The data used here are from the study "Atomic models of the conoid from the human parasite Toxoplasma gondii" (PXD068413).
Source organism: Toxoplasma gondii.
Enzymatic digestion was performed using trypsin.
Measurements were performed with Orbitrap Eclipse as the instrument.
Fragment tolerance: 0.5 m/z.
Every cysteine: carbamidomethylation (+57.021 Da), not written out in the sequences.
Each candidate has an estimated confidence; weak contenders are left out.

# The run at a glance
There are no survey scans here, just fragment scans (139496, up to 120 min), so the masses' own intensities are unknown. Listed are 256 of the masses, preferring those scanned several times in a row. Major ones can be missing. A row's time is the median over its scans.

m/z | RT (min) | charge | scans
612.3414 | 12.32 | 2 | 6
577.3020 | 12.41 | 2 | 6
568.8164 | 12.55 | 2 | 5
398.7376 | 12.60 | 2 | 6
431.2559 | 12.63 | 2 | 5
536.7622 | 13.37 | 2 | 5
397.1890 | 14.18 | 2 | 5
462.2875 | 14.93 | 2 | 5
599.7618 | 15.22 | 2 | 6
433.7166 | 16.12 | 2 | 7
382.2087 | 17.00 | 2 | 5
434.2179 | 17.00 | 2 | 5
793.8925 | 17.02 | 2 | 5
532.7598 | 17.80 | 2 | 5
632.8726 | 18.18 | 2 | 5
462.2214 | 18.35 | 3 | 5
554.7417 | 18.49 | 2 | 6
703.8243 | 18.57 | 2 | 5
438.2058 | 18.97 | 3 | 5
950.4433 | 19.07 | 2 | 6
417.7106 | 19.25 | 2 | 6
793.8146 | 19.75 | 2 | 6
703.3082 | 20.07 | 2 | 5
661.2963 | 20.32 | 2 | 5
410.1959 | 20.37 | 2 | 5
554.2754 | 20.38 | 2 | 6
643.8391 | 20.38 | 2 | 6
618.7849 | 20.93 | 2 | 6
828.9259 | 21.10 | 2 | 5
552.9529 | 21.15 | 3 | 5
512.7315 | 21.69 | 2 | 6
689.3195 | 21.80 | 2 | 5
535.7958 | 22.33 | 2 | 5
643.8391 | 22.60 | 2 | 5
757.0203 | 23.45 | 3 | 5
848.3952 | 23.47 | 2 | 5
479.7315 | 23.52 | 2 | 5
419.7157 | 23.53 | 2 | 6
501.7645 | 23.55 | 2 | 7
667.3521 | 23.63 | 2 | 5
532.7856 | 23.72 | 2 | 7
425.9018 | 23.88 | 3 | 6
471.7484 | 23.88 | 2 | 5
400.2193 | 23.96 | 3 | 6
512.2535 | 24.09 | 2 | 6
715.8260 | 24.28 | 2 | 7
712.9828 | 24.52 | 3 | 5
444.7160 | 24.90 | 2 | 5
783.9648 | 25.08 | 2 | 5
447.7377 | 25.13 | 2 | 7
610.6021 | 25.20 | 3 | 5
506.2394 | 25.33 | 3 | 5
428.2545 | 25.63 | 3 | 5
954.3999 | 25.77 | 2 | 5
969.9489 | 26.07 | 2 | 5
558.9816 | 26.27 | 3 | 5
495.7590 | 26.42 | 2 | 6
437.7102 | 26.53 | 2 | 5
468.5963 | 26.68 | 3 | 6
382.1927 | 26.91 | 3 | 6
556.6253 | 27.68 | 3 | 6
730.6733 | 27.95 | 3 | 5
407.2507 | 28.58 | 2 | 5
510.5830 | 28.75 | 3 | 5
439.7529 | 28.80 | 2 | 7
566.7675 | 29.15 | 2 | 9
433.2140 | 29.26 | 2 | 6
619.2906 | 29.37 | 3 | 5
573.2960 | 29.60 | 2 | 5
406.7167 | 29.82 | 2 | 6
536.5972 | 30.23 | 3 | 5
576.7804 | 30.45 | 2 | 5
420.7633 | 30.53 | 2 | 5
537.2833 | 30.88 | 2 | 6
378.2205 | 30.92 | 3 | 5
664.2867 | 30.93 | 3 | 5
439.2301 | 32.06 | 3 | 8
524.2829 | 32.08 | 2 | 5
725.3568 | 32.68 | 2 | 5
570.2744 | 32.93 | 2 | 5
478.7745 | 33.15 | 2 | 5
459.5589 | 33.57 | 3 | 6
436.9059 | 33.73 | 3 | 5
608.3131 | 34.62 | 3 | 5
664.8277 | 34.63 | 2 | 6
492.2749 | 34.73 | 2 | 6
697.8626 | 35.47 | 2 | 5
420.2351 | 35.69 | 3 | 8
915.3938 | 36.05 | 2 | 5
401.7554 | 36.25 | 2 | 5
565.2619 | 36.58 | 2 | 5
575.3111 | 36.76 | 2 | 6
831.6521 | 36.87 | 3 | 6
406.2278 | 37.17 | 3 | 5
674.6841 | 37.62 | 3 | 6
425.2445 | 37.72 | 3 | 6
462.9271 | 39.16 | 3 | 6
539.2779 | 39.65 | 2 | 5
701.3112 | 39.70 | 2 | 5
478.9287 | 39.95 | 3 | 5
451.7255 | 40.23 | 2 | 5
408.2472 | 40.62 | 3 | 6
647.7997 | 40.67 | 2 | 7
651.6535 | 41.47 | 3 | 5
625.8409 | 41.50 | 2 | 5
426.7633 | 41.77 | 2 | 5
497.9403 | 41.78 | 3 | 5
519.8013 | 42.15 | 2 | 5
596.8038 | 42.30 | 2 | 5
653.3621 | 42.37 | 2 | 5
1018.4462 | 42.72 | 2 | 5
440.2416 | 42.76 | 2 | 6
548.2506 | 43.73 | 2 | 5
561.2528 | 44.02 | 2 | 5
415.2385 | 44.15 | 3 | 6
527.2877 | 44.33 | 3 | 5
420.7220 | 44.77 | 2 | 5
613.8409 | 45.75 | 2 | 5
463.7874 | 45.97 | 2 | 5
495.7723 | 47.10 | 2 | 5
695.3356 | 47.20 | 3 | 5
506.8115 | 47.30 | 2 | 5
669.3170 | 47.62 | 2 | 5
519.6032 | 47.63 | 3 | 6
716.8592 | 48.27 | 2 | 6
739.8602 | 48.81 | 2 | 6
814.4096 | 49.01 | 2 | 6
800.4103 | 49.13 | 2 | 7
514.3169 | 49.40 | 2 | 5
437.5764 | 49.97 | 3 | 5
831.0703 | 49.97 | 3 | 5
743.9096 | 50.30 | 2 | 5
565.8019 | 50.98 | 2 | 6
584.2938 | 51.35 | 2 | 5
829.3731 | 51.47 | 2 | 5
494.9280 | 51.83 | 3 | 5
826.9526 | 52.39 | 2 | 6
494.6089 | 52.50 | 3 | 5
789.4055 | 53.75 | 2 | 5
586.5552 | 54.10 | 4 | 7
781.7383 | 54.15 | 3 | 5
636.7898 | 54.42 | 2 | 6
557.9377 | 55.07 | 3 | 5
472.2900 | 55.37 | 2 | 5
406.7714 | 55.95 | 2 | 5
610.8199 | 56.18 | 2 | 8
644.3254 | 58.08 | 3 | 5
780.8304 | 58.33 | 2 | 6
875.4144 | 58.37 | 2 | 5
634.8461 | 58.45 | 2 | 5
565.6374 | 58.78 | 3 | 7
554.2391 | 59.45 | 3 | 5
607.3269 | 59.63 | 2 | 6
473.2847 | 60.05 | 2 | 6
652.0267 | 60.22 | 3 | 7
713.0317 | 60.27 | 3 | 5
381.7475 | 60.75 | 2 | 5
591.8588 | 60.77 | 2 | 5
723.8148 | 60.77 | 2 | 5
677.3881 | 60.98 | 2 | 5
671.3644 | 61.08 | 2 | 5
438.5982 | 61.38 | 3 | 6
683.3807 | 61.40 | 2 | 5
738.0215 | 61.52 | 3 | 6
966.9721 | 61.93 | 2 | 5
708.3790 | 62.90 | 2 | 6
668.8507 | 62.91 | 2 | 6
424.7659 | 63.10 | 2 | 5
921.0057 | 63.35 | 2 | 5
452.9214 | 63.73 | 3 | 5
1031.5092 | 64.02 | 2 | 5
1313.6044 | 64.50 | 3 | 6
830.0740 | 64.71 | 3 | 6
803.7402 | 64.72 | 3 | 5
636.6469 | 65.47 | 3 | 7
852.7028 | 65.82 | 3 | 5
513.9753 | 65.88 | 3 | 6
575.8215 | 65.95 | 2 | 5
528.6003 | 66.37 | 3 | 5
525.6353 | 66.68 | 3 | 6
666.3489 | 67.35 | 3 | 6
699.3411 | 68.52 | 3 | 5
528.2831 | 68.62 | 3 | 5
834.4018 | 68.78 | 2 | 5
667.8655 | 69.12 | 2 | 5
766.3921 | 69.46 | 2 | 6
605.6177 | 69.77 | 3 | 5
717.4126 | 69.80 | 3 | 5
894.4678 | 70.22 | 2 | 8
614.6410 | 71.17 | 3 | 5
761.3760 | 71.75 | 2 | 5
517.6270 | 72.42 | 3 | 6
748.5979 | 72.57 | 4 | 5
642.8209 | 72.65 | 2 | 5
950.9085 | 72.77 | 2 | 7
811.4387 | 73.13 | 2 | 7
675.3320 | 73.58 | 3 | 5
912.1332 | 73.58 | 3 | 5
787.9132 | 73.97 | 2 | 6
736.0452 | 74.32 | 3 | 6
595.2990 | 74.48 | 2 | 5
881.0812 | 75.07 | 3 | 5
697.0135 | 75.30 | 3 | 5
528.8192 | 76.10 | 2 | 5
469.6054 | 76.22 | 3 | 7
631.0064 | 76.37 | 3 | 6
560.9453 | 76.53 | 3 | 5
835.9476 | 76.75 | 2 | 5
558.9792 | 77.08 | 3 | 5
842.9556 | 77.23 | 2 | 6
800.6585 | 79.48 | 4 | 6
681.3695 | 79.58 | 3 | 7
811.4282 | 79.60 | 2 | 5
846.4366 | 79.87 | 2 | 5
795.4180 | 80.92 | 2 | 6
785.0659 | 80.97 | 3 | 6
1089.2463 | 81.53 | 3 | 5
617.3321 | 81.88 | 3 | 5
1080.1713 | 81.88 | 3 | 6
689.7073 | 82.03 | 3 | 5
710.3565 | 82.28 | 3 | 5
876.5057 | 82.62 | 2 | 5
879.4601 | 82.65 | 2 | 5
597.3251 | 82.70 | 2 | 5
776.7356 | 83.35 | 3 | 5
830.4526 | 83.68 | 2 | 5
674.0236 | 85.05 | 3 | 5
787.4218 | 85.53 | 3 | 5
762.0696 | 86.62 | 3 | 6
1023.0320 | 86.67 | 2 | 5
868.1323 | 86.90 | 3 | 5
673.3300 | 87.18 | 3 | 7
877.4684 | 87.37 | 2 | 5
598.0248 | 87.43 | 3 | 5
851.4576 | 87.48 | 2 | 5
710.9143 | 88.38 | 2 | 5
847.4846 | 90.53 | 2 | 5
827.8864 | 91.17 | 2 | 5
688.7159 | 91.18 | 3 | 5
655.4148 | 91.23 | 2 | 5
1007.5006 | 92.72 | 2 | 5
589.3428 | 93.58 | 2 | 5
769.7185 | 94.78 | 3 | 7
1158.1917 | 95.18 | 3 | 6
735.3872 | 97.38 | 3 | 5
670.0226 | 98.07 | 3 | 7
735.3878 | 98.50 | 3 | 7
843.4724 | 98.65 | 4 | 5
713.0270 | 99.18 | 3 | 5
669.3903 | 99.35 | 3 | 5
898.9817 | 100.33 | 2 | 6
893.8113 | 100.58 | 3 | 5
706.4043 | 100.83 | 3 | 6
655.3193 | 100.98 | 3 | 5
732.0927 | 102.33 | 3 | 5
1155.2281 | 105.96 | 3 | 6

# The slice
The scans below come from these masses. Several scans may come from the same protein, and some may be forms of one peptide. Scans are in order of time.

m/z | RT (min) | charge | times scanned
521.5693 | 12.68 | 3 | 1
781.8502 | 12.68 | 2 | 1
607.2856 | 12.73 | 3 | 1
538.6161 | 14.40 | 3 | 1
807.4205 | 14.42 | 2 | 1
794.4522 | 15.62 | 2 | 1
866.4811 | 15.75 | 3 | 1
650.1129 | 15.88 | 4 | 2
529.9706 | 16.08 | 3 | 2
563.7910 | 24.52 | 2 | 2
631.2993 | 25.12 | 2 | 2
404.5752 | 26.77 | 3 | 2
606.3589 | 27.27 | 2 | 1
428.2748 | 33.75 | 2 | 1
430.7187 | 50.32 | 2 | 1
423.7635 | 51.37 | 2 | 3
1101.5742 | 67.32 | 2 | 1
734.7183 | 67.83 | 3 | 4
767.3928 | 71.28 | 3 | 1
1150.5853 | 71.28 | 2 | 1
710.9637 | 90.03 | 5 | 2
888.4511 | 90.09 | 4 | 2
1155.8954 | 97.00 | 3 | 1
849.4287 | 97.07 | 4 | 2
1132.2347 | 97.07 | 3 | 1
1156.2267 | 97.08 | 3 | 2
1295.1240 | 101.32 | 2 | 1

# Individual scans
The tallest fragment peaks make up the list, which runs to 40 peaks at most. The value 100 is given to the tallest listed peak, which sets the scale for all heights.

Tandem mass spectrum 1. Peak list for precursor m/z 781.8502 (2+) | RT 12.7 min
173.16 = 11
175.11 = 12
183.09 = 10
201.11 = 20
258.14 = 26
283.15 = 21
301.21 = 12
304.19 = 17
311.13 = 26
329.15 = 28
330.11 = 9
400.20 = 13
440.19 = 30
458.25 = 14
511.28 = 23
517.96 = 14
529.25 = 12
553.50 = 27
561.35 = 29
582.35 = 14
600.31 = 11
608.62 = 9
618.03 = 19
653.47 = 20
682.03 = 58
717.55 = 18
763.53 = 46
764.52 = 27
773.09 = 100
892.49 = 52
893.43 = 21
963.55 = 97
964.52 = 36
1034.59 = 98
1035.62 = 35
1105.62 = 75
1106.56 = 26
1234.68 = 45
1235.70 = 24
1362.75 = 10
Top hit: EAGAEAAAESDKEER
Est. probability: 99%
From: Uncharacterized protein (TGRH88_072560, A0A7J6K4M9)
Assignments: 173.16: a2, 175.11: y1, 183.09: b2-H2O, 201.11: b2, 258.14: b3, 301.21: a4, 304.19: y2, 311.13: b4-H2O, 329.15: b4, 440.19: b5-H2O, 458.25: b5, 511.28: b6-H2O, 517.96: y9(2+), 529.25: b6, 553.50: y10(2+), 561.35: y4, 582.35: b7-H2O, 600.31: b7, 618.03: y11(2+), 653.47: y12(2+) or b8-H2O, 682.03: y13(2+), 717.55: y14(2+), 763.53: y6, 764.52: y6 M+1, 773.09: precursor-H2O(2+), 892.49: y7, 893.43: y7 M+1, 963.55: y8, 964.52: y8 M+1, 1034.59: y9, 1035.62: y9 M+1, 1105.62: y10, 1106.56: y10 M+1, 1234.68: y11, 1235.70: y11 M+1, 1362.75: y13

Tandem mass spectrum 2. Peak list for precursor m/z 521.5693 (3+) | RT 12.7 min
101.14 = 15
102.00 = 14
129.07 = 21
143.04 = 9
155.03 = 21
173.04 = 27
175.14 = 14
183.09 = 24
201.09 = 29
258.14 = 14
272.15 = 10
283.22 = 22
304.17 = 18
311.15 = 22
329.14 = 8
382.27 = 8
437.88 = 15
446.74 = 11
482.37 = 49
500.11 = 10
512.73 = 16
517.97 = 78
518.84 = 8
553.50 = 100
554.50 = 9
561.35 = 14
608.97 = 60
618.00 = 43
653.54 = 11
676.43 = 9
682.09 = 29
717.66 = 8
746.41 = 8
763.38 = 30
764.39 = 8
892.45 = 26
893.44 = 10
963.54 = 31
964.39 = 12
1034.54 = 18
The same neutral mass as scan 1, in a different charge state and at about the same time. Recurring here: that scan's y7, y8, y9, y9(2+), y10(2+), y11(2+), y13(2+) and y14(2+).
Top hit: EAGAEAAAESDKEER
Est. probability: 99%
From: Uncharacterized protein (TGRH88_072560, A0A7J6K4M9)
Assignments: 101.14: b2(2+), 173.04: a2, 175.14: y1, 183.09: b2-H2O, 201.09: b2, 258.14: b3, 304.17: y2, 311.15: b4-H2O, 329.14: b4, 382.27: y6(2+), 437.88: y7-H2O(2+), 446.74: y7(2+), 482.37: y8(2+), 517.97: y9(2+), 553.50: y10(2+), 561.35: y4, 608.97: y11-H2O(2+), 618.00: y11(2+), 653.54: y12(2+), 676.43: y5, 682.09: y13(2+), 717.66: y14(2+), 746.41: y6-NH3, 763.38: y6, 764.39: y6 M+1, 892.45: y7, 893.44: y7 M+1, 963.54: y8, 964.39: y8 M+1, 1034.54: y9

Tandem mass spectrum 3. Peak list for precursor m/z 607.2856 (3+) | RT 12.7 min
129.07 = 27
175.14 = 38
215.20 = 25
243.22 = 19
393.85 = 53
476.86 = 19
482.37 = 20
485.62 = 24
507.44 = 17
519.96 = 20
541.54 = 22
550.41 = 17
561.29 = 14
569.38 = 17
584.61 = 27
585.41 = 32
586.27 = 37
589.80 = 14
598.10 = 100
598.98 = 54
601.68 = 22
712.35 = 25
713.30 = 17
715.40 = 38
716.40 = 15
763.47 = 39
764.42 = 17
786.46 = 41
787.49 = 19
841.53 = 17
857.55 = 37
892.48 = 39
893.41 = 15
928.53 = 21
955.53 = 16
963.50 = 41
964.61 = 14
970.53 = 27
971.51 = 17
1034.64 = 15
Against scan 2, the neutral mass is about 257.15 Da heavier. Recurring here: that scan's y1, y4, y6, y7, y8, y8(2+) and y9. Shifted by that mass: scan 2's b4 to 586.27 (b6 here).
Top hit: TREAGAEAAAESDKEER
Est. probability: 99%
From: Uncharacterized protein (TGRH88_072560, A0A7J6K4M9)
Assignments: 175.14: y1, 393.85: b8(2+), 482.37: y8(2+), 561.29: y4, 569.38: b6-NH3, 586.27: b6, 601.68: precursor-H2O(3+), 715.40: b7, 716.40: b7 M+1, 763.47: y6, 764.42: y6 M+1, 786.46: b8, 787.49: b8 M+1, 857.55: b9, 892.48: y7, 893.41: y7 M+1, 928.53: b10, 963.50: y8, 964.61: y8 M+1, 1034.64: y9

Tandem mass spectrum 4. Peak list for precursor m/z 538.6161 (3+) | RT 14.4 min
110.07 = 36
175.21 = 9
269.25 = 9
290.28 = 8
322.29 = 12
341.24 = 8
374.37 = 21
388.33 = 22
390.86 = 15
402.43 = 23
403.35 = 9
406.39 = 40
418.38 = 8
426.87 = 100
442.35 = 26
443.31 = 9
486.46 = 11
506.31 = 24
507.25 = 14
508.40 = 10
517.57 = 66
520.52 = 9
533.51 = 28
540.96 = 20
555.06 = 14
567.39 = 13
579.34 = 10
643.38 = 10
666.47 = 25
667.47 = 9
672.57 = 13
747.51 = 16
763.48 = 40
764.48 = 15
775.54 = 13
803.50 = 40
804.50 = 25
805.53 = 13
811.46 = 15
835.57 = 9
Top hit: LARPEVHPAHPM[Oxidation]SR
Est. probability: 99%
From: Uncharacterized protein (TGRH88_072560, A0A7J6K4M9)
Assignments: 110.07: immonium H, 175.21: y1, 322.29: y5(2+), 341.24: b3, 402.43: b7(2+), 406.39: y7(2+), 486.46: b9(2+), 506.31: y4, 555.06: b10(2+), 567.39: b5, 643.38: y5, 666.47: b6, 667.47: b6 M+1, 803.50: b7, 804.50: b7 M+1, 811.46: y7

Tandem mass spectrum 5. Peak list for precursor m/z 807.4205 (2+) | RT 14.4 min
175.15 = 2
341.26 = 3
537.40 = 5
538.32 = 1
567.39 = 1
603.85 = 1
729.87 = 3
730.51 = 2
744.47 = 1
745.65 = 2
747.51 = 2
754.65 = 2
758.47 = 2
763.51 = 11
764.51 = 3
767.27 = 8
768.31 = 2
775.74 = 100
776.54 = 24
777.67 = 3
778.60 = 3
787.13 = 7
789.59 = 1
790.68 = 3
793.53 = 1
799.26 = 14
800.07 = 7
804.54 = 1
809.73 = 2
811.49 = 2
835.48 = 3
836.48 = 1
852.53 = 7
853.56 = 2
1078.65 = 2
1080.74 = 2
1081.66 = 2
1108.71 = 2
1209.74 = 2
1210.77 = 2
Top hit: LARPEVHPAHPM[Oxidation]SR
Est. probability: 90%
From: Uncharacterized protein (TGRH88_072560, A0A7J6K4M9)
Assignments: 175.15: y1, 341.26: b3, 799.26: precursor-NH3(2+), 1080.74: a10

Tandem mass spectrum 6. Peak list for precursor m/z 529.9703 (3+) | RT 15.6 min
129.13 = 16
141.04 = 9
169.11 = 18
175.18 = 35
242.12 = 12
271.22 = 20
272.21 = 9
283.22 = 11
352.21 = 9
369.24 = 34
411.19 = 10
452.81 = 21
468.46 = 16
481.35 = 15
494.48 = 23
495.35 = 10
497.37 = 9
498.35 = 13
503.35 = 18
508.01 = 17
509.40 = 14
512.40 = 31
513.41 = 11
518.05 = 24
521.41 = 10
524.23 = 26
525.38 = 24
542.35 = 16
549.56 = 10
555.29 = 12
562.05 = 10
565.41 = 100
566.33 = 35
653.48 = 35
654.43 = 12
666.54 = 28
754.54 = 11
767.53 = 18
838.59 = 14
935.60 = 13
Top hit: RPEAAKPATTPVPPR
Est. probability: 99%
From: Uncharacterized protein (TGRH88_072560, A0A7J6K4M9)
Assignments: 129.13: a1, 175.18: y1, 283.22: y5(2+), 369.24: y3, 452.81: b9-H2O(2+), 468.46: y4 or y9(2+), 497.37: a5, 503.35: b10-H2O(2+), 512.40: b10(2+), 524.23: precursor-H2O(3+), 565.41: y5, 566.33: y5 M+1, 653.48: b6, 654.43: b6 M+1, 666.54: y6, 767.53: y7, 838.59: y8, 935.60: y9

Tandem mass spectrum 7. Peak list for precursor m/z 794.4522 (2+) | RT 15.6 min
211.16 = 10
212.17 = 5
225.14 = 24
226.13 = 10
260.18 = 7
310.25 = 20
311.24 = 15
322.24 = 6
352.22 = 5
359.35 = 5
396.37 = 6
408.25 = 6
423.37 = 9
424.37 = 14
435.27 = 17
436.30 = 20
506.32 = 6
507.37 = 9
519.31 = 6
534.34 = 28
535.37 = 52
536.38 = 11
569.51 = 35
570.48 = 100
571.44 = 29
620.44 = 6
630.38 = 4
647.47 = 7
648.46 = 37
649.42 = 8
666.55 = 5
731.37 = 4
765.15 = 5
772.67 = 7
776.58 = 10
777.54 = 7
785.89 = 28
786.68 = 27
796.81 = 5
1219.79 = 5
Top hit: RPEAAKPATTPVPPR
Est. probability: 60%
Other candidates: other (confidence 40%)
From: Uncharacterized protein (TGRH88_072560, A0A7J6K4M9), if the peptide is right
Assignments: 352.22: y3-NH3, 436.30: b4-H2O, 507.37: b5-H2O, 648.46: y6-H2O, 666.55: y6, 1219.79: b12

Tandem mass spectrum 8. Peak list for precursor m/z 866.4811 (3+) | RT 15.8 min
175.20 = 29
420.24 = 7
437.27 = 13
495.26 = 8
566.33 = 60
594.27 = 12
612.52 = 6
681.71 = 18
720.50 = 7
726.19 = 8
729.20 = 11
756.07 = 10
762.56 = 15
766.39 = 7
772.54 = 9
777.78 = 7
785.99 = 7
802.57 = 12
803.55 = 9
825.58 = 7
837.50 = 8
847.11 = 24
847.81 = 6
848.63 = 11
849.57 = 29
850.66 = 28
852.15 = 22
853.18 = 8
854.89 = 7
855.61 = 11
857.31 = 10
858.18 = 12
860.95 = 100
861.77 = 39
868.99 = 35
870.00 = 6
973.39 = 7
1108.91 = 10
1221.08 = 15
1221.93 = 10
Top hit: RPEAAKPATTPVPPRKPQSASPASR
Est. probability: 60%
Other candidates: other (confidence 40%)
From: Uncharacterized protein (TGRH88_072560, A0A7J6K4M9), if the peptide is right
Assignments: 175.20: y1, 437.27: b4-NH3, 756.07: b22(3+), 849.57: b16(2+), 973.39: y19(2+), 1221.08: y24(2+)

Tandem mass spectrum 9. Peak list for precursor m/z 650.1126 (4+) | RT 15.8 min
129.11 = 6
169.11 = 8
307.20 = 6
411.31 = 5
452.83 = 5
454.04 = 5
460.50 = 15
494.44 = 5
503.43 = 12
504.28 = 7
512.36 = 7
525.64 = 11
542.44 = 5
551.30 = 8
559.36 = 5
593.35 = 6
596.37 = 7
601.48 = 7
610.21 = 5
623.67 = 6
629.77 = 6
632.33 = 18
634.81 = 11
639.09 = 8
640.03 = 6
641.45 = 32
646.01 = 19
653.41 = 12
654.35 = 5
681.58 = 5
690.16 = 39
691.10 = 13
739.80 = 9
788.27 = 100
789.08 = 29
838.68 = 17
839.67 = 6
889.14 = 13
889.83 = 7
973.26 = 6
Relative to scan 6, the neutral mass is about 1009.53 Da heavier. The peaks in common include that scan's b6 and b10(2+). Shifted by that mass, divided by the ion's charge: scan 6's y5(2+) to 788.27 (y15(2+) here).
Top hit: RPEAAKPATTPVPPRKPQSASPASR
Est. probability: 90%
From: Uncharacterized protein (TGRH88_072560, A0A7J6K4M9)
Assignments: 129.11: a1, 411.31: b8(2+), 460.50: y13(3+), 503.43: b10-H2O(2+), 512.36: b10(2+), 525.64: y15(3+), 601.48: b12-H2O(2+), 610.21: b12(2+), 632.33: y12-H2O(2+), 641.45: y12(2+), 646.01: precursor-H2O(4+), 653.41: b6, 654.35: b6 M+1, 690.16: y13(2+), 739.80: y14(2+), 788.27: y15(2+), 838.68: y16(2+), 889.14: y17(2+) or b17-H2O(2+), 973.26: y19(2+)

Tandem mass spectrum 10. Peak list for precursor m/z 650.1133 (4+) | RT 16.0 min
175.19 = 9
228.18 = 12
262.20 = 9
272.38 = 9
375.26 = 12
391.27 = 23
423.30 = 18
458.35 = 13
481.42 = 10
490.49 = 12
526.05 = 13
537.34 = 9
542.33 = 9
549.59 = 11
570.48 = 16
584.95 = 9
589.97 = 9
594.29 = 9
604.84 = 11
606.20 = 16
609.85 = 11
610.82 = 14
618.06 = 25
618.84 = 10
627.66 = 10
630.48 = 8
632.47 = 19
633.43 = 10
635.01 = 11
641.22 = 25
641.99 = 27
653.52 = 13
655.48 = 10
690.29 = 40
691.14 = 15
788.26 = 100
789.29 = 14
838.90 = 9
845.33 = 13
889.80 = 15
Same precursor as scan 9 and at about the same time. Recurring here: scan 9's b6, y12(2+), y13(2+), y15(2+) and y16(2+).
Top hit: RPEAAKPATTPVPPRKPQSASPASR
Est. probability: 90%
From: Uncharacterized protein (TGRH88_072560, A0A7J6K4M9)
Assignments: 175.19: y1, 262.20: y2, 610.82: b12(2+) or y18-H2O(3+), 641.22: y12(2+), 653.52: b6, 690.29: y13(2+), 788.26: y15(2+), 838.90: y16(2+)

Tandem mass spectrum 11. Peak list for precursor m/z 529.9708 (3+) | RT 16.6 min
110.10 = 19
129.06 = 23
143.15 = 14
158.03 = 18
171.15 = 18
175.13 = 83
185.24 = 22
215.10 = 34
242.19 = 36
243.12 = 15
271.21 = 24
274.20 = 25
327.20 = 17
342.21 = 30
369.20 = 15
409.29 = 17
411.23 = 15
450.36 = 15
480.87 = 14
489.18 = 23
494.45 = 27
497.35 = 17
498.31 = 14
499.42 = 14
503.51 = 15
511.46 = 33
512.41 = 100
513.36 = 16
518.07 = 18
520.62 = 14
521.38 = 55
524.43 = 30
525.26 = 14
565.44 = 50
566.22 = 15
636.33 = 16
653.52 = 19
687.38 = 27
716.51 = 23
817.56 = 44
The same precursor as scan 6. The peaks in common include scan 6's b6, b10(2+), y1, y3 and y5.
Top hit: RPEAAKPATTPVPPR
Est. probability: 98%
From: Uncharacterized protein (TGRH88_072560, A0A7J6K4M9)
Assignments: 129.06: a1, 175.13: y1, 185.24: y3(2+), 327.20: b6(2+), 342.21: b10(3+), 369.20: y3, 450.36: y4-H2O, 497.35: a5, 503.51: b10-H2O(2+), 512.41: b10(2+), 524.43: precursor-H2O(3+), 565.44: y5, 636.33: b6-NH3, 653.52: b6, 716.51: y14(2+)

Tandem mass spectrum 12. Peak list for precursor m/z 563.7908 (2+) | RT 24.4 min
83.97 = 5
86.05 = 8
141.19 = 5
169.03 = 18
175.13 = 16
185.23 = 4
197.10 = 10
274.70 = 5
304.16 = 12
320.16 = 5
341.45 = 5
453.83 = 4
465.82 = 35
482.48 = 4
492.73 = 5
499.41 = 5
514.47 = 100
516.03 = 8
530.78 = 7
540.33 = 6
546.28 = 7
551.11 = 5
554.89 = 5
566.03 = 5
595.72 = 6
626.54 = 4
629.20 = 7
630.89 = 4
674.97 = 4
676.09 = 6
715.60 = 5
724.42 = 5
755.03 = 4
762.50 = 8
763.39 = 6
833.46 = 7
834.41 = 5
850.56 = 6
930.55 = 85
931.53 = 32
Top hit: VPPASELEER
Est. probability: 99%
From: Uncharacterized protein (TGRH88_072560, A0A7J6K4M9)
Assignments: 86.05: immonium L/I, 169.03: a2, 175.13: y1, 197.10: b2, 304.16: y2, 465.82: y8(2+), 514.47: y9(2+), 546.28: y4, 554.89: precursor-H2O(2+), 762.50: y6, 833.46: y7, 834.41: y7 M+1, 930.55: y8, 931.53: y8 M+1

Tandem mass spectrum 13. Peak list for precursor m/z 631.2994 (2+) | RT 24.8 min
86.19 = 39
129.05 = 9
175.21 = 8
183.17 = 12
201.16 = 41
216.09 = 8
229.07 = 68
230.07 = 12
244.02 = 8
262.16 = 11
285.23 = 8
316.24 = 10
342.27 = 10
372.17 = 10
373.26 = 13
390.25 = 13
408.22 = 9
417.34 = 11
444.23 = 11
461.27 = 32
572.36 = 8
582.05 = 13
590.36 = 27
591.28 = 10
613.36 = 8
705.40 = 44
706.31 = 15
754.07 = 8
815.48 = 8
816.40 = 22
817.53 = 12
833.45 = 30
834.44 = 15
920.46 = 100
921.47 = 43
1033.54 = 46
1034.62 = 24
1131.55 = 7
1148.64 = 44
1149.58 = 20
Top hit: IDLSQDEAQDK
Est. probability: 99%
From: Uncharacterized protein (TGRH88_072560, A0A7J6K4M9)
Assignments: 201.16: a2, 229.07: b2, 244.02: y2-H2O, 262.16: y2, 342.27: b3, 372.17: y3-H2O, 373.26: y3-NH3, 390.25: y3, 408.22: y7-H2O(2+), 417.34: y7(2+), 444.23: y4-NH3, 461.27: y4, 572.36: y5-H2O, 590.36: y5, 591.28: y5 M+1, 705.40: y6, 706.31: y6 M+1, 815.48: y7-H2O, 816.40: y7-NH3, 817.53: y7-NH3 M+1, 833.45: y7, 834.44: y7 M+1, 920.46: y8, 921.47: y8 M+1, 1033.54: y9, 1034.62: y9 M+1, 1131.55: y10-NH3, 1148.64: y10, 1149.58: y10 M+1

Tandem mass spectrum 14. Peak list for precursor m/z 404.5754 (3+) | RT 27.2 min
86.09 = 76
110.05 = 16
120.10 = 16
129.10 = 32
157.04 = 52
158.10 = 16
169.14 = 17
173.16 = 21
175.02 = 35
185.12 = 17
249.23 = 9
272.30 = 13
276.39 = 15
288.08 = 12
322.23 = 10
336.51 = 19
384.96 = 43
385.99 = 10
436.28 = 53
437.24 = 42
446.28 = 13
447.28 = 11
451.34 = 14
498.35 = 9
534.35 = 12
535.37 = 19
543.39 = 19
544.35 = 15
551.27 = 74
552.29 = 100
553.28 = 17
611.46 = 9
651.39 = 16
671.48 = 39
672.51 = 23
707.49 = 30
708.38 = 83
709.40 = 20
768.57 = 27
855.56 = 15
Top hit: LSGVSPPSALKR
Est. probability: 90%
From: Uncharacterized protein (TGRH88_072560, A0A7J6K4M9)
Assignments: 86.09: immonium L/I, 157.04: y1-H2O, 173.16: a2, 175.02: y1, 288.08: y5(2+), 336.51: y6(2+), 384.96: y7(2+), 446.28: b10-H2O(2+), 671.48: y6, 768.57: y7, 855.56: y8

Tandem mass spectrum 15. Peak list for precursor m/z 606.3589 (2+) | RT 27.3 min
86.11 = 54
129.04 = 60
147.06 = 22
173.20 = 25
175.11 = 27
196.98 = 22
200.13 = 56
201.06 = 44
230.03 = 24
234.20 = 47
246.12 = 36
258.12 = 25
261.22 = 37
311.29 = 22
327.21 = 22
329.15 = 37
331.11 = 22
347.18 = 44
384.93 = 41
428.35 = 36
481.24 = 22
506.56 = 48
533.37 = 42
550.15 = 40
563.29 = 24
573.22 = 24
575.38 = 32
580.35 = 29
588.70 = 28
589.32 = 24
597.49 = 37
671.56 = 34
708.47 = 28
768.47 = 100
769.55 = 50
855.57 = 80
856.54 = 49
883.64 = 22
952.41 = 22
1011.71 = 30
Same neutral mass as scan 14, in a different charge state and at about the same time. The peaks in common include scan 14's y1, y6, y7, y7(2+) and y8.
Top hit: LSGVSPPSALKR
Est. probability: 99%
From: Uncharacterized protein (TGRH88_072560, A0A7J6K4M9)
Assignments: 173.20: a2, 175.11: y1, 230.03: a3, 258.12: b3, 327.21: y6-H2O(2+), 384.93: y7(2+), 428.35: y8(2+), 506.56: y10(2+), 550.15: y11(2+), 597.49: precursor-H2O(2+), 671.56: y6, 768.47: y7, 769.55: y7 M+1, 855.57: y8, 856.54: y8 M+1, 1011.71: y10

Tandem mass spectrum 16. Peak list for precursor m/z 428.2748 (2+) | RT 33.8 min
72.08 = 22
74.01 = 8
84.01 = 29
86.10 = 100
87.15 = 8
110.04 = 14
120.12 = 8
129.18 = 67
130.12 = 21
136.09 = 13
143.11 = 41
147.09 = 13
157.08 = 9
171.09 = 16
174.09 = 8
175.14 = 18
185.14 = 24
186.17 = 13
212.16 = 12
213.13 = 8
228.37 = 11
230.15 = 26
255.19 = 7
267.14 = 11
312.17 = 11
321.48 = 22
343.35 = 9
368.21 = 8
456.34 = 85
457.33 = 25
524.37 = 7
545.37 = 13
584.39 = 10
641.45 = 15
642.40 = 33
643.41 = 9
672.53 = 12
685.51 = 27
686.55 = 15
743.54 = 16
Top hit: unidentified

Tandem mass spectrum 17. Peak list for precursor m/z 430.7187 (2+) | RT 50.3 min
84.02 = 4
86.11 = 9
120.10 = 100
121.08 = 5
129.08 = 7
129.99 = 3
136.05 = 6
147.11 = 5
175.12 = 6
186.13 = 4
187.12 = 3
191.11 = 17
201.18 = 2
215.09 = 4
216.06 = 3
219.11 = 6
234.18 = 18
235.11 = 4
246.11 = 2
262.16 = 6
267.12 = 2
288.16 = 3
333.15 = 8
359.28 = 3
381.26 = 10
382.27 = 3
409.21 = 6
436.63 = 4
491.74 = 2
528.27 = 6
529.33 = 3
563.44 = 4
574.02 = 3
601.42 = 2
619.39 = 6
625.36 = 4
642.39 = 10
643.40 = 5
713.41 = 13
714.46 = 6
Top hit: FANFFSK
Est. probability: 99%
From: Uncharacterized protein (TGRH88_072560, A0A7J6K4M9)
Assignments: 129.08: y1-H2O, 147.11: y1, 191.11: a2, 201.18: b2-H2O, 219.11: b2, 234.18: y2, 333.15: b3, 381.26: y3, 382.27: y3 M+1, 528.27: y4, 529.33: y4 M+1, 625.36: y5-NH3, 642.39: y5, 643.40: y5 M+1, 713.41: y6

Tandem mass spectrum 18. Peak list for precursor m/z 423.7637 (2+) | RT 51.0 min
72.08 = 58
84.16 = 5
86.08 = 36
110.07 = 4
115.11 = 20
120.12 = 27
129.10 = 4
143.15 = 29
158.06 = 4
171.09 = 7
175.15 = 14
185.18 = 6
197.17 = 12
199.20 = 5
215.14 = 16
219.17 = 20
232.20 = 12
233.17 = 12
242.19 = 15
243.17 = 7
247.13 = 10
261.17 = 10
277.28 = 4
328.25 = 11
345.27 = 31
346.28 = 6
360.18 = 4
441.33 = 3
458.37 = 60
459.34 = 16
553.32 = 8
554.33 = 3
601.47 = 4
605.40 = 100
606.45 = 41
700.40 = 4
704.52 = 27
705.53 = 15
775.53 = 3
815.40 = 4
Top hit: AAVFIIGR
Est. probability: 99%
From: Uncharacterized protein (TGRH88_072560, A0A7J6K4M9)
Assignments: 72.08: immonium V, 86.08: immonium L/I, 115.11: a2, 120.12: immonium F, 143.15: b2, 158.06: y1-NH3, 175.15: y1, 215.14: y2-NH3, 232.20: y2, 242.19: b3, 328.25: y3-NH3, 345.27: y3, 441.33: y4-NH3, 458.37: y4, 459.34: y4 M+1, 605.40: y5, 606.45: y5 M+1, 704.52: y6, 705.53: y6 M+1, 775.53: y7

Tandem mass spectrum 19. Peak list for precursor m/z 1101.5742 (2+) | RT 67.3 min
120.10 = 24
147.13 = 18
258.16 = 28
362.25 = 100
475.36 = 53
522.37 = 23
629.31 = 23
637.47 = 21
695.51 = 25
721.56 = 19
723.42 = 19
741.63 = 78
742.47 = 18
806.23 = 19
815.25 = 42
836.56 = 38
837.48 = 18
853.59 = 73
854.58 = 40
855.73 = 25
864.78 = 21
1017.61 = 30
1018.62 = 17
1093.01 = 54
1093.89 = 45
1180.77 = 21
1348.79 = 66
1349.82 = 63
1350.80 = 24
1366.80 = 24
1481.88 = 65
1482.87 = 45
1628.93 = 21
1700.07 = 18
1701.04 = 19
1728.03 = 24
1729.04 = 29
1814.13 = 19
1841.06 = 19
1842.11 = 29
Top hit: RPSLLQGTPTEADDFVISQK
Est. probability: 90%
From: Uncharacterized protein (TGRH88_072560, A0A7J6K4M9)
Assignments: 120.10: immonium F, 147.13: y1, 258.16: y2-NH3, 362.25: y3, 475.36: y4, 695.51: b6, 721.56: y6, 741.63: b14(2+), 815.25: b15(2+), 836.56: y7, 837.48: y7 M+1, 853.59: b8, 854.58: b8 M+1, 864.78: b16(2+), 1093.01: precursor-H2O(2+), 1180.77: b11, 1348.79: b13-H2O, 1366.80: b13, 1481.88: b14, 1482.87: b14 M+1, 1628.93: b15, 1728.03: b16, 1729.04: b16 M+1, 1841.06: b17

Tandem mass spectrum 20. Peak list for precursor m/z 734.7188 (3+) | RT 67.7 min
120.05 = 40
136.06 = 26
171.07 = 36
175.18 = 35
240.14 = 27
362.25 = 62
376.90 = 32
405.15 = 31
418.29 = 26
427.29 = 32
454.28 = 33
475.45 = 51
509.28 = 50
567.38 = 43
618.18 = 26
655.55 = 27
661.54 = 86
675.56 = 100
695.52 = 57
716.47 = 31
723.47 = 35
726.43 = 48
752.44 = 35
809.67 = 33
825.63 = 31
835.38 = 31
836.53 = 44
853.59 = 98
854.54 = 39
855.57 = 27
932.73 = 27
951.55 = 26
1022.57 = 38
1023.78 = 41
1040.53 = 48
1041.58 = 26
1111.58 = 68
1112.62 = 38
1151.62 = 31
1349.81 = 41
The same neutral mass as scan 19, at another charge and at about the same time. Recurring here: that scan's b6, b8, y3, y4 and y7.
Top hit: RPSLLQGTPTEADDFVISQK
Est. probability: 99%
From: Uncharacterized protein (TGRH88_072560, A0A7J6K4M9)
Assignments: 120.05: immonium F, 171.07: b3(2+), 362.25: y3, 376.90: b7(2+), 427.29: b8(2+), 454.28: b4, 475.45: y4, 567.38: b5, 675.56: y12(2+), 695.52: b6, 752.44: b7, 836.53: y7, 853.59: b8, 854.54: b8 M+1, 932.73: b9-H2O, 951.55: y8, 1022.57: y9, 1023.78: y19(2+), 1151.62: y10, 1349.81: y12

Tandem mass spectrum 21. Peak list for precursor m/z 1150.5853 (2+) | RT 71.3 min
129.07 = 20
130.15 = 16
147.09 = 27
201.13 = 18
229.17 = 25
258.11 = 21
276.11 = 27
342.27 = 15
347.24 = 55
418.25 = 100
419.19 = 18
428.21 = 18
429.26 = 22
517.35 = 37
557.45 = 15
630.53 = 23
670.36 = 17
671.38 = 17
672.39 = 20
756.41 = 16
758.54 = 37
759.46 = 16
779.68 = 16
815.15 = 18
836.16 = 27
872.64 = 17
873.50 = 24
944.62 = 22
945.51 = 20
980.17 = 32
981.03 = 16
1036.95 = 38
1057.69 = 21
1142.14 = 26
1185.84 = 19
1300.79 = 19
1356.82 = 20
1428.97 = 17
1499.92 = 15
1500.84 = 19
Against scan 13, the neutral mass is about 1038.57 Da heavier. The peaks in common include that scan's b2 and b3. Moved by the same mass: that scan's y2 to 1300.79 (y12 here), y3 to 1428.97 (y13 here), y4 to 1499.92 (y14 here).
Top hit: IDLSQDEAQDKLADQLVAAEK
Est. probability: 99%
From: Uncharacterized protein (TGRH88_072560, A0A7J6K4M9)
Assignments: 129.07: y1-H2O, 147.09: y1, 201.13: a2, 229.17: b2, 258.11: y2-H2O, 276.11: y2, 342.27: b3, 347.24: y3, 418.25: y4, 419.19: y4 M+1, 429.26: b4, 517.35: y5, 557.45: b5, 630.53: y6, 672.39: b6, 758.54: y7, 759.46: y7 M+1, 815.15: y15(2+), 836.16: b15(2+), 872.64: y16(2+) or b8, 873.50: y8, 944.62: y9, 980.17: y18(2+), 1036.95: y19(2+), 1057.69: y10, 1185.84: y11, 1300.79: y12, 1356.82: b12, 1428.97: y13, 1499.92: y14

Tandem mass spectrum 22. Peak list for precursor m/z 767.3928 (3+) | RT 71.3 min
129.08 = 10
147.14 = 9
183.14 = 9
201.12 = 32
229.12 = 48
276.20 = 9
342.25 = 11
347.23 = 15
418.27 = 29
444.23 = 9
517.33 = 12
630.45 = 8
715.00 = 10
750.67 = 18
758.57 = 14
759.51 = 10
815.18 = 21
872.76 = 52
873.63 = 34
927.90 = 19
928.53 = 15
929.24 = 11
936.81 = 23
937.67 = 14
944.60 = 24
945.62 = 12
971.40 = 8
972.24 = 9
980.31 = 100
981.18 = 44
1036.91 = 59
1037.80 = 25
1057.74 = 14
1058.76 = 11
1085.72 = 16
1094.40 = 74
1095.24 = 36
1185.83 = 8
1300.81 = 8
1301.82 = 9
Same neutral mass as scan 21, at another charge and at about the same time. Recurring here: scan 21's y7, y9, y10, y11, y12, y15(2+), y18(2+) and y19(2+).
Top hit: IDLSQDEAQDKLADQLVAAEK
Est. probability: 99%
From: Uncharacterized protein (TGRH88_072560, A0A7J6K4M9)
Assignments: 147.14: y1, 201.12: a2, 229.12: b2, 276.20: y2, 342.25: b3, 347.23: y3, 418.27: y4, 517.33: y5, 630.45: y6, 750.67: y14(2+), 758.57: y7, 815.18: y15(2+), 872.76: y16(2+), 936.81: y17(2+), 944.60: y9, 945.62: y9 M+1, 980.31: y18(2+), 1036.91: y19(2+), 1057.74: y10, 1058.76: y10 M+1, 1094.40: y20(2+), 1185.83: y11, 1300.81: y12

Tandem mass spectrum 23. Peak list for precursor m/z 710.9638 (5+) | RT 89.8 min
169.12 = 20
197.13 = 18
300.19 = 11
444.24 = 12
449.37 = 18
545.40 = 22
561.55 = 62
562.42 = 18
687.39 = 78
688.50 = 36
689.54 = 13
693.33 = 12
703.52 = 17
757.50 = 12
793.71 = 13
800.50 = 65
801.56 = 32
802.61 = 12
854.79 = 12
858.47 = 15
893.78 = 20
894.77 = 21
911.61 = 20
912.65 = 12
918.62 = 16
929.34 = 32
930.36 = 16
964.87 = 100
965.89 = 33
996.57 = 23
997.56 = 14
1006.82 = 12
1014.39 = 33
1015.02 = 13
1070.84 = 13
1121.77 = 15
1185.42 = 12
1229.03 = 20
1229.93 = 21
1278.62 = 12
Top hit: RGTEQDLPVVSGGDLVAAAEFHQLHSLCFLQR
Est. probability: 90%
From: Uncharacterized protein (TGRH88_072560, A0A7J6K4M9)
Assignments: 197.13: b2-NH3, 444.24: b4, 449.37: b8(2+), 545.40: y4-H2O, 687.39: b6, 688.50: b6 M+1, 793.71: y12(2+) or b23(3+), 800.50: b7, 801.56: b7 M+1, 893.78: y14(2+), 929.34: y15(2+), 964.87: y16(2+), 996.57: b9, 997.56: b9 M+1, 1014.39: y17(2+), 1070.84: y18(2+), 1185.42: y21(2+), 1229.03: y22(2+), 1278.62: b13-H2O or y23(2+)

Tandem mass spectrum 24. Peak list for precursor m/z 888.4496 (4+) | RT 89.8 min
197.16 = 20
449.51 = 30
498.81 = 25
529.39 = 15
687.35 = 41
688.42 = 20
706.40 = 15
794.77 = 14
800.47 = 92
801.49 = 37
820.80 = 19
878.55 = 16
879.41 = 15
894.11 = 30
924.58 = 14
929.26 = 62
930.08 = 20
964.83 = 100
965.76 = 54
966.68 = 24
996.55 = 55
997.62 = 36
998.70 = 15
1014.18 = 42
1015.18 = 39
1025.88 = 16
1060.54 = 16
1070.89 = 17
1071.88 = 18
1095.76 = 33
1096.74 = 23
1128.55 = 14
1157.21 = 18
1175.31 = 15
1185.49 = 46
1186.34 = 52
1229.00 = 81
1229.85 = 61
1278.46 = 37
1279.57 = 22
The same neutral mass as scan 23, at another charge and at about the same time. Recurring here: scan 23's b8(2+), b9, y15(2+), y16(2+), y17(2+), y18(2+), y21(2+) and y22(2+).
Top hit: RGTEQDLPVVSGGDLVAAAEFHQLHSLCFLQR
Est. probability: 90%
From: Uncharacterized protein (TGRH88_072560, A0A7J6K4M9)
Assignments: 197.16: b2-NH3, 449.51: b8(2+), 498.81: b9(2+), 687.35: b6, 688.42: b6 M+1, 706.40: b14(2+) or y5-NH3, 800.47: b7, 801.49: b7 M+1, 929.26: y15(2+), 964.83: y16(2+), 996.55: b9, 997.62: b9 M+1, 1014.18: y17(2+), 1060.54: y8, 1070.89: y18(2+), 1095.76: b10, 1096.74: b10 M+1, 1128.55: y19(2+), 1185.49: y21(2+), 1229.00: y22(2+), 1278.46: y23(2+)

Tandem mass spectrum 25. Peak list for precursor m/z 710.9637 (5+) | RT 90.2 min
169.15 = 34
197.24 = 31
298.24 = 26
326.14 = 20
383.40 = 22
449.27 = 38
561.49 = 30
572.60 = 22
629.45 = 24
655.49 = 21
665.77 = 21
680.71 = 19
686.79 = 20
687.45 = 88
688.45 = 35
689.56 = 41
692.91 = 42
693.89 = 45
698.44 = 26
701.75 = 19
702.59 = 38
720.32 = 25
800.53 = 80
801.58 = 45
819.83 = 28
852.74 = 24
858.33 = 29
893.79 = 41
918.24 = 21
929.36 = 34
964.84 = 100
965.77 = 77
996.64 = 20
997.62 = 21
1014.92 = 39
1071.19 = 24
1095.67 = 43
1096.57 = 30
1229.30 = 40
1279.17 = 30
The same precursor as scan 23 and at about the same time. The peaks in common include that scan's b6, b7, b8(2+), b9, y14(2+), y15(2+) and y16(2+).
Top hit: RGTEQDLPVVSGGDLVAAAEFHQLHSLCFLQR
Est. probability: 90%
From: Uncharacterized protein (TGRH88_072560, A0A7J6K4M9)
Assignments: 197.24: b2-NH3, 298.24: b3-NH3, 449.27: b8(2+), 687.45: b6, 688.45: b6 M+1, 720.32: y11(2+), 800.53: b7, 801.58: b7 M+1, 819.83: y22(3+), 852.74: y23(3+), 858.33: y13(2+), 893.79: y14(2+), 918.24: y25(3+), 929.36: y15(2+), 964.84: y16(2+), 996.64: b9, 1095.67: b10, 1096.57: b10 M+1

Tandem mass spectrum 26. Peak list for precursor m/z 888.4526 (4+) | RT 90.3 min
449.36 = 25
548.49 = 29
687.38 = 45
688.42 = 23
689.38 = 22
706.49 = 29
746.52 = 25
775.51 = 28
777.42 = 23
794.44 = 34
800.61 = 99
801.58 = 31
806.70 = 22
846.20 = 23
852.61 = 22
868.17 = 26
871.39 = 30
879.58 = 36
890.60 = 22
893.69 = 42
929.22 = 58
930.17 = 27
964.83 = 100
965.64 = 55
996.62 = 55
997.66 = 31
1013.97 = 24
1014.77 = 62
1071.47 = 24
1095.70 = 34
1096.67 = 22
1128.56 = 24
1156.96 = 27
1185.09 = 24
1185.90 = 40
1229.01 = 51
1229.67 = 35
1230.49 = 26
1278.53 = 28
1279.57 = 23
The same neutral mass as scan 25, at another charge and at about the same time. The peaks in common include that scan's b7, b8(2+), b9, b10, y14(2+), y15(2+), y16(2+) and y23(3+).
Top hit: RGTEQDLPVVSGGDLVAAAEFHQLHSLCFLQR
Est. probability: 90%
From: Uncharacterized protein (TGRH88_072560, A0A7J6K4M9)
Assignments: 449.36: b8(2+), 548.49: b10(2+), 687.38: b6, 688.42: b6 M+1, 706.49: b14(2+) or y5-NH3, 800.61: b7, 801.58: b7 M+1, 852.61: y23(3+), 893.69: y14(2+), 929.22: y15(2+), 964.83: y16(2+), 996.62: b9, 997.66: b9 M+1, 1013.97: y17(2+), 1095.70: b10, 1096.67: b10 M+1, 1128.56: y19(2+), 1156.96: y20(2+), 1185.09: y21(2+), 1229.01: y22(2+), 1278.53: y23(2+)

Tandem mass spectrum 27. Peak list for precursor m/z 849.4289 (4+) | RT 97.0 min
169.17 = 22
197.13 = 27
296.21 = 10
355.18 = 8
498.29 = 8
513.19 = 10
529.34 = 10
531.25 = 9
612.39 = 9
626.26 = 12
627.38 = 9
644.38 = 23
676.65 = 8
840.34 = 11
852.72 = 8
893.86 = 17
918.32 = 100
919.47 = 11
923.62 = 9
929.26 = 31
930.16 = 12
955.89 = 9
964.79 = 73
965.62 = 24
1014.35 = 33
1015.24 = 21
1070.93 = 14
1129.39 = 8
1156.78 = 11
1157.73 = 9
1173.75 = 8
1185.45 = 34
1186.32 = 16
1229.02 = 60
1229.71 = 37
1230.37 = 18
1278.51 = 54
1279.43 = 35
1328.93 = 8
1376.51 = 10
Relative to scan 24, the neutral mass is about 156.08 Da lighter. Shared peaks include that scan's y15(2+), y16(2+), y17(2+), y18(2+), y21(2+), y22(2+) and y23(2+). Shifted by that mass: scan 24's b6 to 531.25 (b5 here), b7 to 644.38 (b6 here), b9 to 840.34 (b8 here).
Top hit: GTEQDLPVVSGGDLVAAAEFHQLHSLCFLQR
Est. probability: 90%
From: Uncharacterized protein (TGRH88_072560, A0A7J6K4M9)
Assignments: 513.19: b5-H2O, 531.25: b5, 626.26: b6-H2O, 644.38: b6, 676.65: y17(3+), 840.34: b8, 852.72: y23(3+), 923.62: y7, 929.26: y15(2+), 964.79: y16(2+), 1014.35: y17(2+), 1070.93: y18(2+), 1156.78: y20(2+), 1173.75: y9, 1185.45: y21(2+), 1229.02: y22(2+), 1278.51: y23(2+), 1376.51: y25(2+)

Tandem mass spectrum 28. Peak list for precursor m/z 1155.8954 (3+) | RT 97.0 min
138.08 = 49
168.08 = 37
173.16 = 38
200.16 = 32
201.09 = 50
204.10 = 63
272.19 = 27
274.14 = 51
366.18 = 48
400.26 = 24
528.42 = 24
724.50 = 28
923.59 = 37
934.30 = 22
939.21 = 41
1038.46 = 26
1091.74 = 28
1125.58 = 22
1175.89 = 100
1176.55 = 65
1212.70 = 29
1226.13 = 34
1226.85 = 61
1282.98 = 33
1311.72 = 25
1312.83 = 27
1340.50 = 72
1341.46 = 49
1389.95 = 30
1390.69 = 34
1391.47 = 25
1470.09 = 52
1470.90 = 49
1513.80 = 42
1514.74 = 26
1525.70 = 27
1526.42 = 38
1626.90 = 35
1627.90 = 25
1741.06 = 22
Top hit: TVAQQCVDLTPAYAAHLLSDVSSDTFSGASTPR
Est. probability: 99%
From: Uncharacterized protein (TGRH88_072560, A0A7J6K4M9)
Assignments: 173.16: a2, 201.09: b2, 272.19: y2 or b3, 400.26: b4, 528.42: b5, 724.50: b13(2+), 923.59: y9, 939.21: y18(2+), 1038.46: y10, 1091.74: y21(2+), 1125.58: y11, 1175.89: y23(2+), 1212.70: y12, 1226.13: y24(2+), 1282.98: y25(2+), 1311.72: y13, 1340.50: y26(2+), 1389.95: y27(2+), 1470.09: y28(2+), 1513.80: y15, 1514.74: y15 M+1, 1626.90: y16, 1627.90: y16 M+1

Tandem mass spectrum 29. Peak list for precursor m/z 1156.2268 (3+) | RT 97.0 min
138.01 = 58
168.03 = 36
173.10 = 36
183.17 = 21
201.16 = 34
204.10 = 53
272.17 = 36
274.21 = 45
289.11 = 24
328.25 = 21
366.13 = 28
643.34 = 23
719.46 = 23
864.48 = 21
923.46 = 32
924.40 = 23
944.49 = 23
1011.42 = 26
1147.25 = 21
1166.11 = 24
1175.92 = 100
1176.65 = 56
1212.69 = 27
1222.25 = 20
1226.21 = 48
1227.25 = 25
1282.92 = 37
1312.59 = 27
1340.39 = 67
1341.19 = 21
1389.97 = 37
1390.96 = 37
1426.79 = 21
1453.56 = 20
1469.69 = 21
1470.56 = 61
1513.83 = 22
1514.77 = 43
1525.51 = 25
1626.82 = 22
Top hit: TVAQQCVDLTPAYAAHLLSDVSSDTFSGASTPR picked at isotope +1
Est. probability: 90%
From: Uncharacterized protein (TGRH88_072560, A0A7J6K4M9)
Assignments: 173.10: a2, 183.17: b2-H2O, 201.16: b2, 272.17: y2 or b3, 923.46: y9, 924.40: y9 M+1, 1011.42: b19-H2O(2+), 1175.92: y23(2+), 1212.69: y12, 1226.21: y24(2+), 1282.92: y25(2+), 1340.39: y26(2+), 1389.97: y27(2+), 1426.79: y14, 1469.69: y28(2+), 1513.83: y15, 1626.82: y16

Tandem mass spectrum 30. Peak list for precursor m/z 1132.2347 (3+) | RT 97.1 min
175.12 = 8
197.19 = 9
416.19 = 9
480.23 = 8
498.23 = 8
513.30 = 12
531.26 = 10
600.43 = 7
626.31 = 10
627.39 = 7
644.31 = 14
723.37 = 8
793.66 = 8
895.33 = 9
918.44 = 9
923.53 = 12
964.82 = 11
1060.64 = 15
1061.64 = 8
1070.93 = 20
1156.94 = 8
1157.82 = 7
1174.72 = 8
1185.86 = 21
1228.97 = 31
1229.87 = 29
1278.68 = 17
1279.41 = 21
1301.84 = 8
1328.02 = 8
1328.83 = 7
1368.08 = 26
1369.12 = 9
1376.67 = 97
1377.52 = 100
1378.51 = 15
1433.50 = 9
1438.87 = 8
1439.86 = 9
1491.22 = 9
Same neutral mass as scan 27, in a different charge state and at about the same time. Recurring here: scan 27's b5, b6, y7, y16(2+), y18(2+), y20(2+), y22(2+) and y25(2+).
Top hit: GTEQDLPVVSGGDLVAAAEFHQLHSLCFLQR
Est. probability: 99%
From: Uncharacterized protein (TGRH88_072560, A0A7J6K4M9)
Assignments: 175.12: y1, 416.19: b4, 513.30: b5-H2O, 531.26: b5, 626.31: b6-H2O, 644.31: b6, 793.66: y12(2+), 923.53: y7, 964.82: y16(2+), 1060.64: y8, 1061.64: y8 M+1, 1070.93: y18(2+), 1156.94: y20(2+), 1228.97: y22(2+), 1301.84: y10, 1376.67: y25(2+), 1438.87: y11

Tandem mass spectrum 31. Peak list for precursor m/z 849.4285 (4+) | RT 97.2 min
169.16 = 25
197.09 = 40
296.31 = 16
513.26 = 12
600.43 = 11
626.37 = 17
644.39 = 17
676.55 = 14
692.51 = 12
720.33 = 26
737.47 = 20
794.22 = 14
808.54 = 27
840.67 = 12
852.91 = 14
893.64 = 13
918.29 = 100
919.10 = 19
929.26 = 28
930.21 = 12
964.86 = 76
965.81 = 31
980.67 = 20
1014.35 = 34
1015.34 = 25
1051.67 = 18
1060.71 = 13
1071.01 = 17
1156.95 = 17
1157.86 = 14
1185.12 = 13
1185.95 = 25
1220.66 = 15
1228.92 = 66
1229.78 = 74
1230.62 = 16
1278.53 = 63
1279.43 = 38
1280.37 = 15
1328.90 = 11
The same precursor as scan 27 and at about the same time. Recurring here: that scan's y16(2+), y17(2+), y17(3+), y18(2+), y20(2+), y21(2+), y22(2+) and y23(2+).
Top hit: GTEQDLPVVSGGDLVAAAEFHQLHSLCFLQR
Est. probability: 90%
From: Uncharacterized protein (TGRH88_072560, A0A7J6K4M9)
Assignments: 513.26: b5-H2O, 626.37: b6-H2O, 644.39: b6, 676.55: y17(3+), 893.64: y14(2+), 918.29: y25(3+), 929.26: y15(2+), 964.86: y16(2+), 1014.35: y17(2+), 1060.71: y8, 1071.01: y18(2+), 1156.95: y20(2+), 1185.12: y21(2+), 1228.92: y22(2+), 1278.53: y23(2+)

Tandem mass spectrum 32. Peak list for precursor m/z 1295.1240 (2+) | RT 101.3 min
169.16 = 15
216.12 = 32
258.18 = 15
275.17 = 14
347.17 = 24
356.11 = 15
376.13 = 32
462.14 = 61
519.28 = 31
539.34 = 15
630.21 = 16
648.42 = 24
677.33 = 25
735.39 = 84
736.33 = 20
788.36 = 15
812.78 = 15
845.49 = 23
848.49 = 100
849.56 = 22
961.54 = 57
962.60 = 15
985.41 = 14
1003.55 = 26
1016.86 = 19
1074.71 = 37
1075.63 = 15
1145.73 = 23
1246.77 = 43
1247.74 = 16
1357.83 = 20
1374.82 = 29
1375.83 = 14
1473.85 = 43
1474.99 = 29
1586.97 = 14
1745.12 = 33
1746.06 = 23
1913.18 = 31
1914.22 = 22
Top hit: SQCADDPAGTIVQTALILSEDEQK
Est. probability: 99%
From: Uncharacterized protein (TGRH88_072560, A0A7J6K4M9)
Assignments: 216.12: b2, 258.18: y2-NH3, 275.17: y2, 376.13: b3, 519.28: y4, 648.42: y5, 677.33: b6, 735.39: y6, 736.33: y6 M+1, 845.49: b8, 848.49: y7, 849.56: y7 M+1, 961.54: y8, 962.60: y8 M+1, 985.41: b10-H2O, 1003.55: b10, 1074.71: y9, 1075.63: y9 M+1, 1145.73: y10, 1246.77: y11, 1247.74: y11 M+1, 1357.83: y12-NH3, 1374.82: y12, 1375.83: y12 M+1, 1473.85: y13, 1474.99: y13 M+1, 1586.97: y14, 1745.12: y16, 1746.06: y16 M+1, 1913.18: y18, 1914.22: y18 M+1

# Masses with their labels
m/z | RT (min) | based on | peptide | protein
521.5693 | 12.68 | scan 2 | EAGAEAAAESDKEER | Uncharacterized protein (A0A7J6K4M9)
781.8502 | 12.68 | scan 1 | EAGAEAAAESDKEER | Uncharacterized protein (A0A7J6K4M9)
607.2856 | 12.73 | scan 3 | TREAGAEAAAESDKEER | Uncharacterized protein (A0A7J6K4M9)
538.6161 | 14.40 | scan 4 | LARPEVHPAHPM[Oxidation]SR | Uncharacterized protein (A0A7J6K4M9)
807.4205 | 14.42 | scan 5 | LARPEVHPAHPM[Oxidation]SR | Uncharacterized protein (A0A7J6K4M9)
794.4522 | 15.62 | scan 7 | RPEAAKPATTPVPPR (uncertain) | Uncharacterized protein (A0A7J6K4M9), if the peptide is right
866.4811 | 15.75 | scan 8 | RPEAAKPATTPVPPRKPQSASPASR (uncertain) | Uncharacterized protein (A0A7J6K4M9), if the peptide is right
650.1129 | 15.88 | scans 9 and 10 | RPEAAKPATTPVPPRKPQSASPASR | Uncharacterized protein (A0A7J6K4M9)
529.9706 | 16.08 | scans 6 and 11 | RPEAAKPATTPVPPR | Uncharacterized protein (A0A7J6K4M9)
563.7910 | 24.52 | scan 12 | VPPASELEER | Uncharacterized protein (A0A7J6K4M9)
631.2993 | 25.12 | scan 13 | IDLSQDEAQDK | Uncharacterized protein (A0A7J6K4M9)
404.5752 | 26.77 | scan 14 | LSGVSPPSALKR | Uncharacterized protein (A0A7J6K4M9)
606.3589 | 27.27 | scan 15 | LSGVSPPSALKR | Uncharacterized protein (A0A7J6K4M9)
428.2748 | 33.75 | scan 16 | not assigned | -
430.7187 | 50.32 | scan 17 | FANFFSK | Uncharacterized protein (A0A7J6K4M9)
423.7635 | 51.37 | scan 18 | AAVFIIGR | Uncharacterized protein (A0A7J6K4M9)
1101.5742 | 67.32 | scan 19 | RPSLLQGTPTEADDFVISQK | Uncharacterized protein (A0A7J6K4M9)
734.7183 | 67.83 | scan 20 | RPSLLQGTPTEADDFVISQK | Uncharacterized protein (A0A7J6K4M9)
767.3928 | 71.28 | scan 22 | IDLSQDEAQDKLADQLVAAEK | Uncharacterized protein (A0A7J6K4M9)
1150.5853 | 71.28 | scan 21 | IDLSQDEAQDKLADQLVAAEK | Uncharacterized protein (A0A7J6K4M9)
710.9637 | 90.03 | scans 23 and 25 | RGTEQDLPVVSGGDLVAAAEFHQLHSLCFLQR | Uncharacterized protein (A0A7J6K4M9)
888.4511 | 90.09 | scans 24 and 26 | RGTEQDLPVVSGGDLVAAAEFHQLHSLCFLQR | Uncharacterized protein (A0A7J6K4M9)
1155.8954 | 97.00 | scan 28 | TVAQQCVDLTPAYAAHLLSDVSSDTFSGASTPR | Uncharacterized protein (A0A7J6K4M9)
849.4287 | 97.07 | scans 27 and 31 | GTEQDLPVVSGGDLVAAAEFHQLHSLCFLQR | Uncharacterized protein (A0A7J6K4M9)
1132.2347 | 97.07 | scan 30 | GTEQDLPVVSGGDLVAAAEFHQLHSLCFLQR | Uncharacterized protein (A0A7J6K4M9)
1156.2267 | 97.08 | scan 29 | TVAQQCVDLTPAYAAHLLSDVSSDTFSGASTPR picked at isotope +1 | Uncharacterized protein (A0A7J6K4M9)
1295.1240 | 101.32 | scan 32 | SQCADDPAGTIVQTALILSEDEQK | Uncharacterized protein (A0A7J6K4M9)

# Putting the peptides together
- Scans 1, 2, 3, 4, 5, 6, 9, 10, 11, 12, 13, 14, 15, 17, 18, 19, 20, 21, 22, 23, 24, 25, 26, 27, 28, 29, 30, 31 and 32: 16 peptides of Uncharacterized protein (TGRH88_072560, A0A7J6K4M9). These scans cover residues 24-86, 92-103, 118-134, 156-163, 171-202, 211-235, 483-527, 553-559 and 590-603 of its 1152 residues. Scans 7 and 8 may belong here too.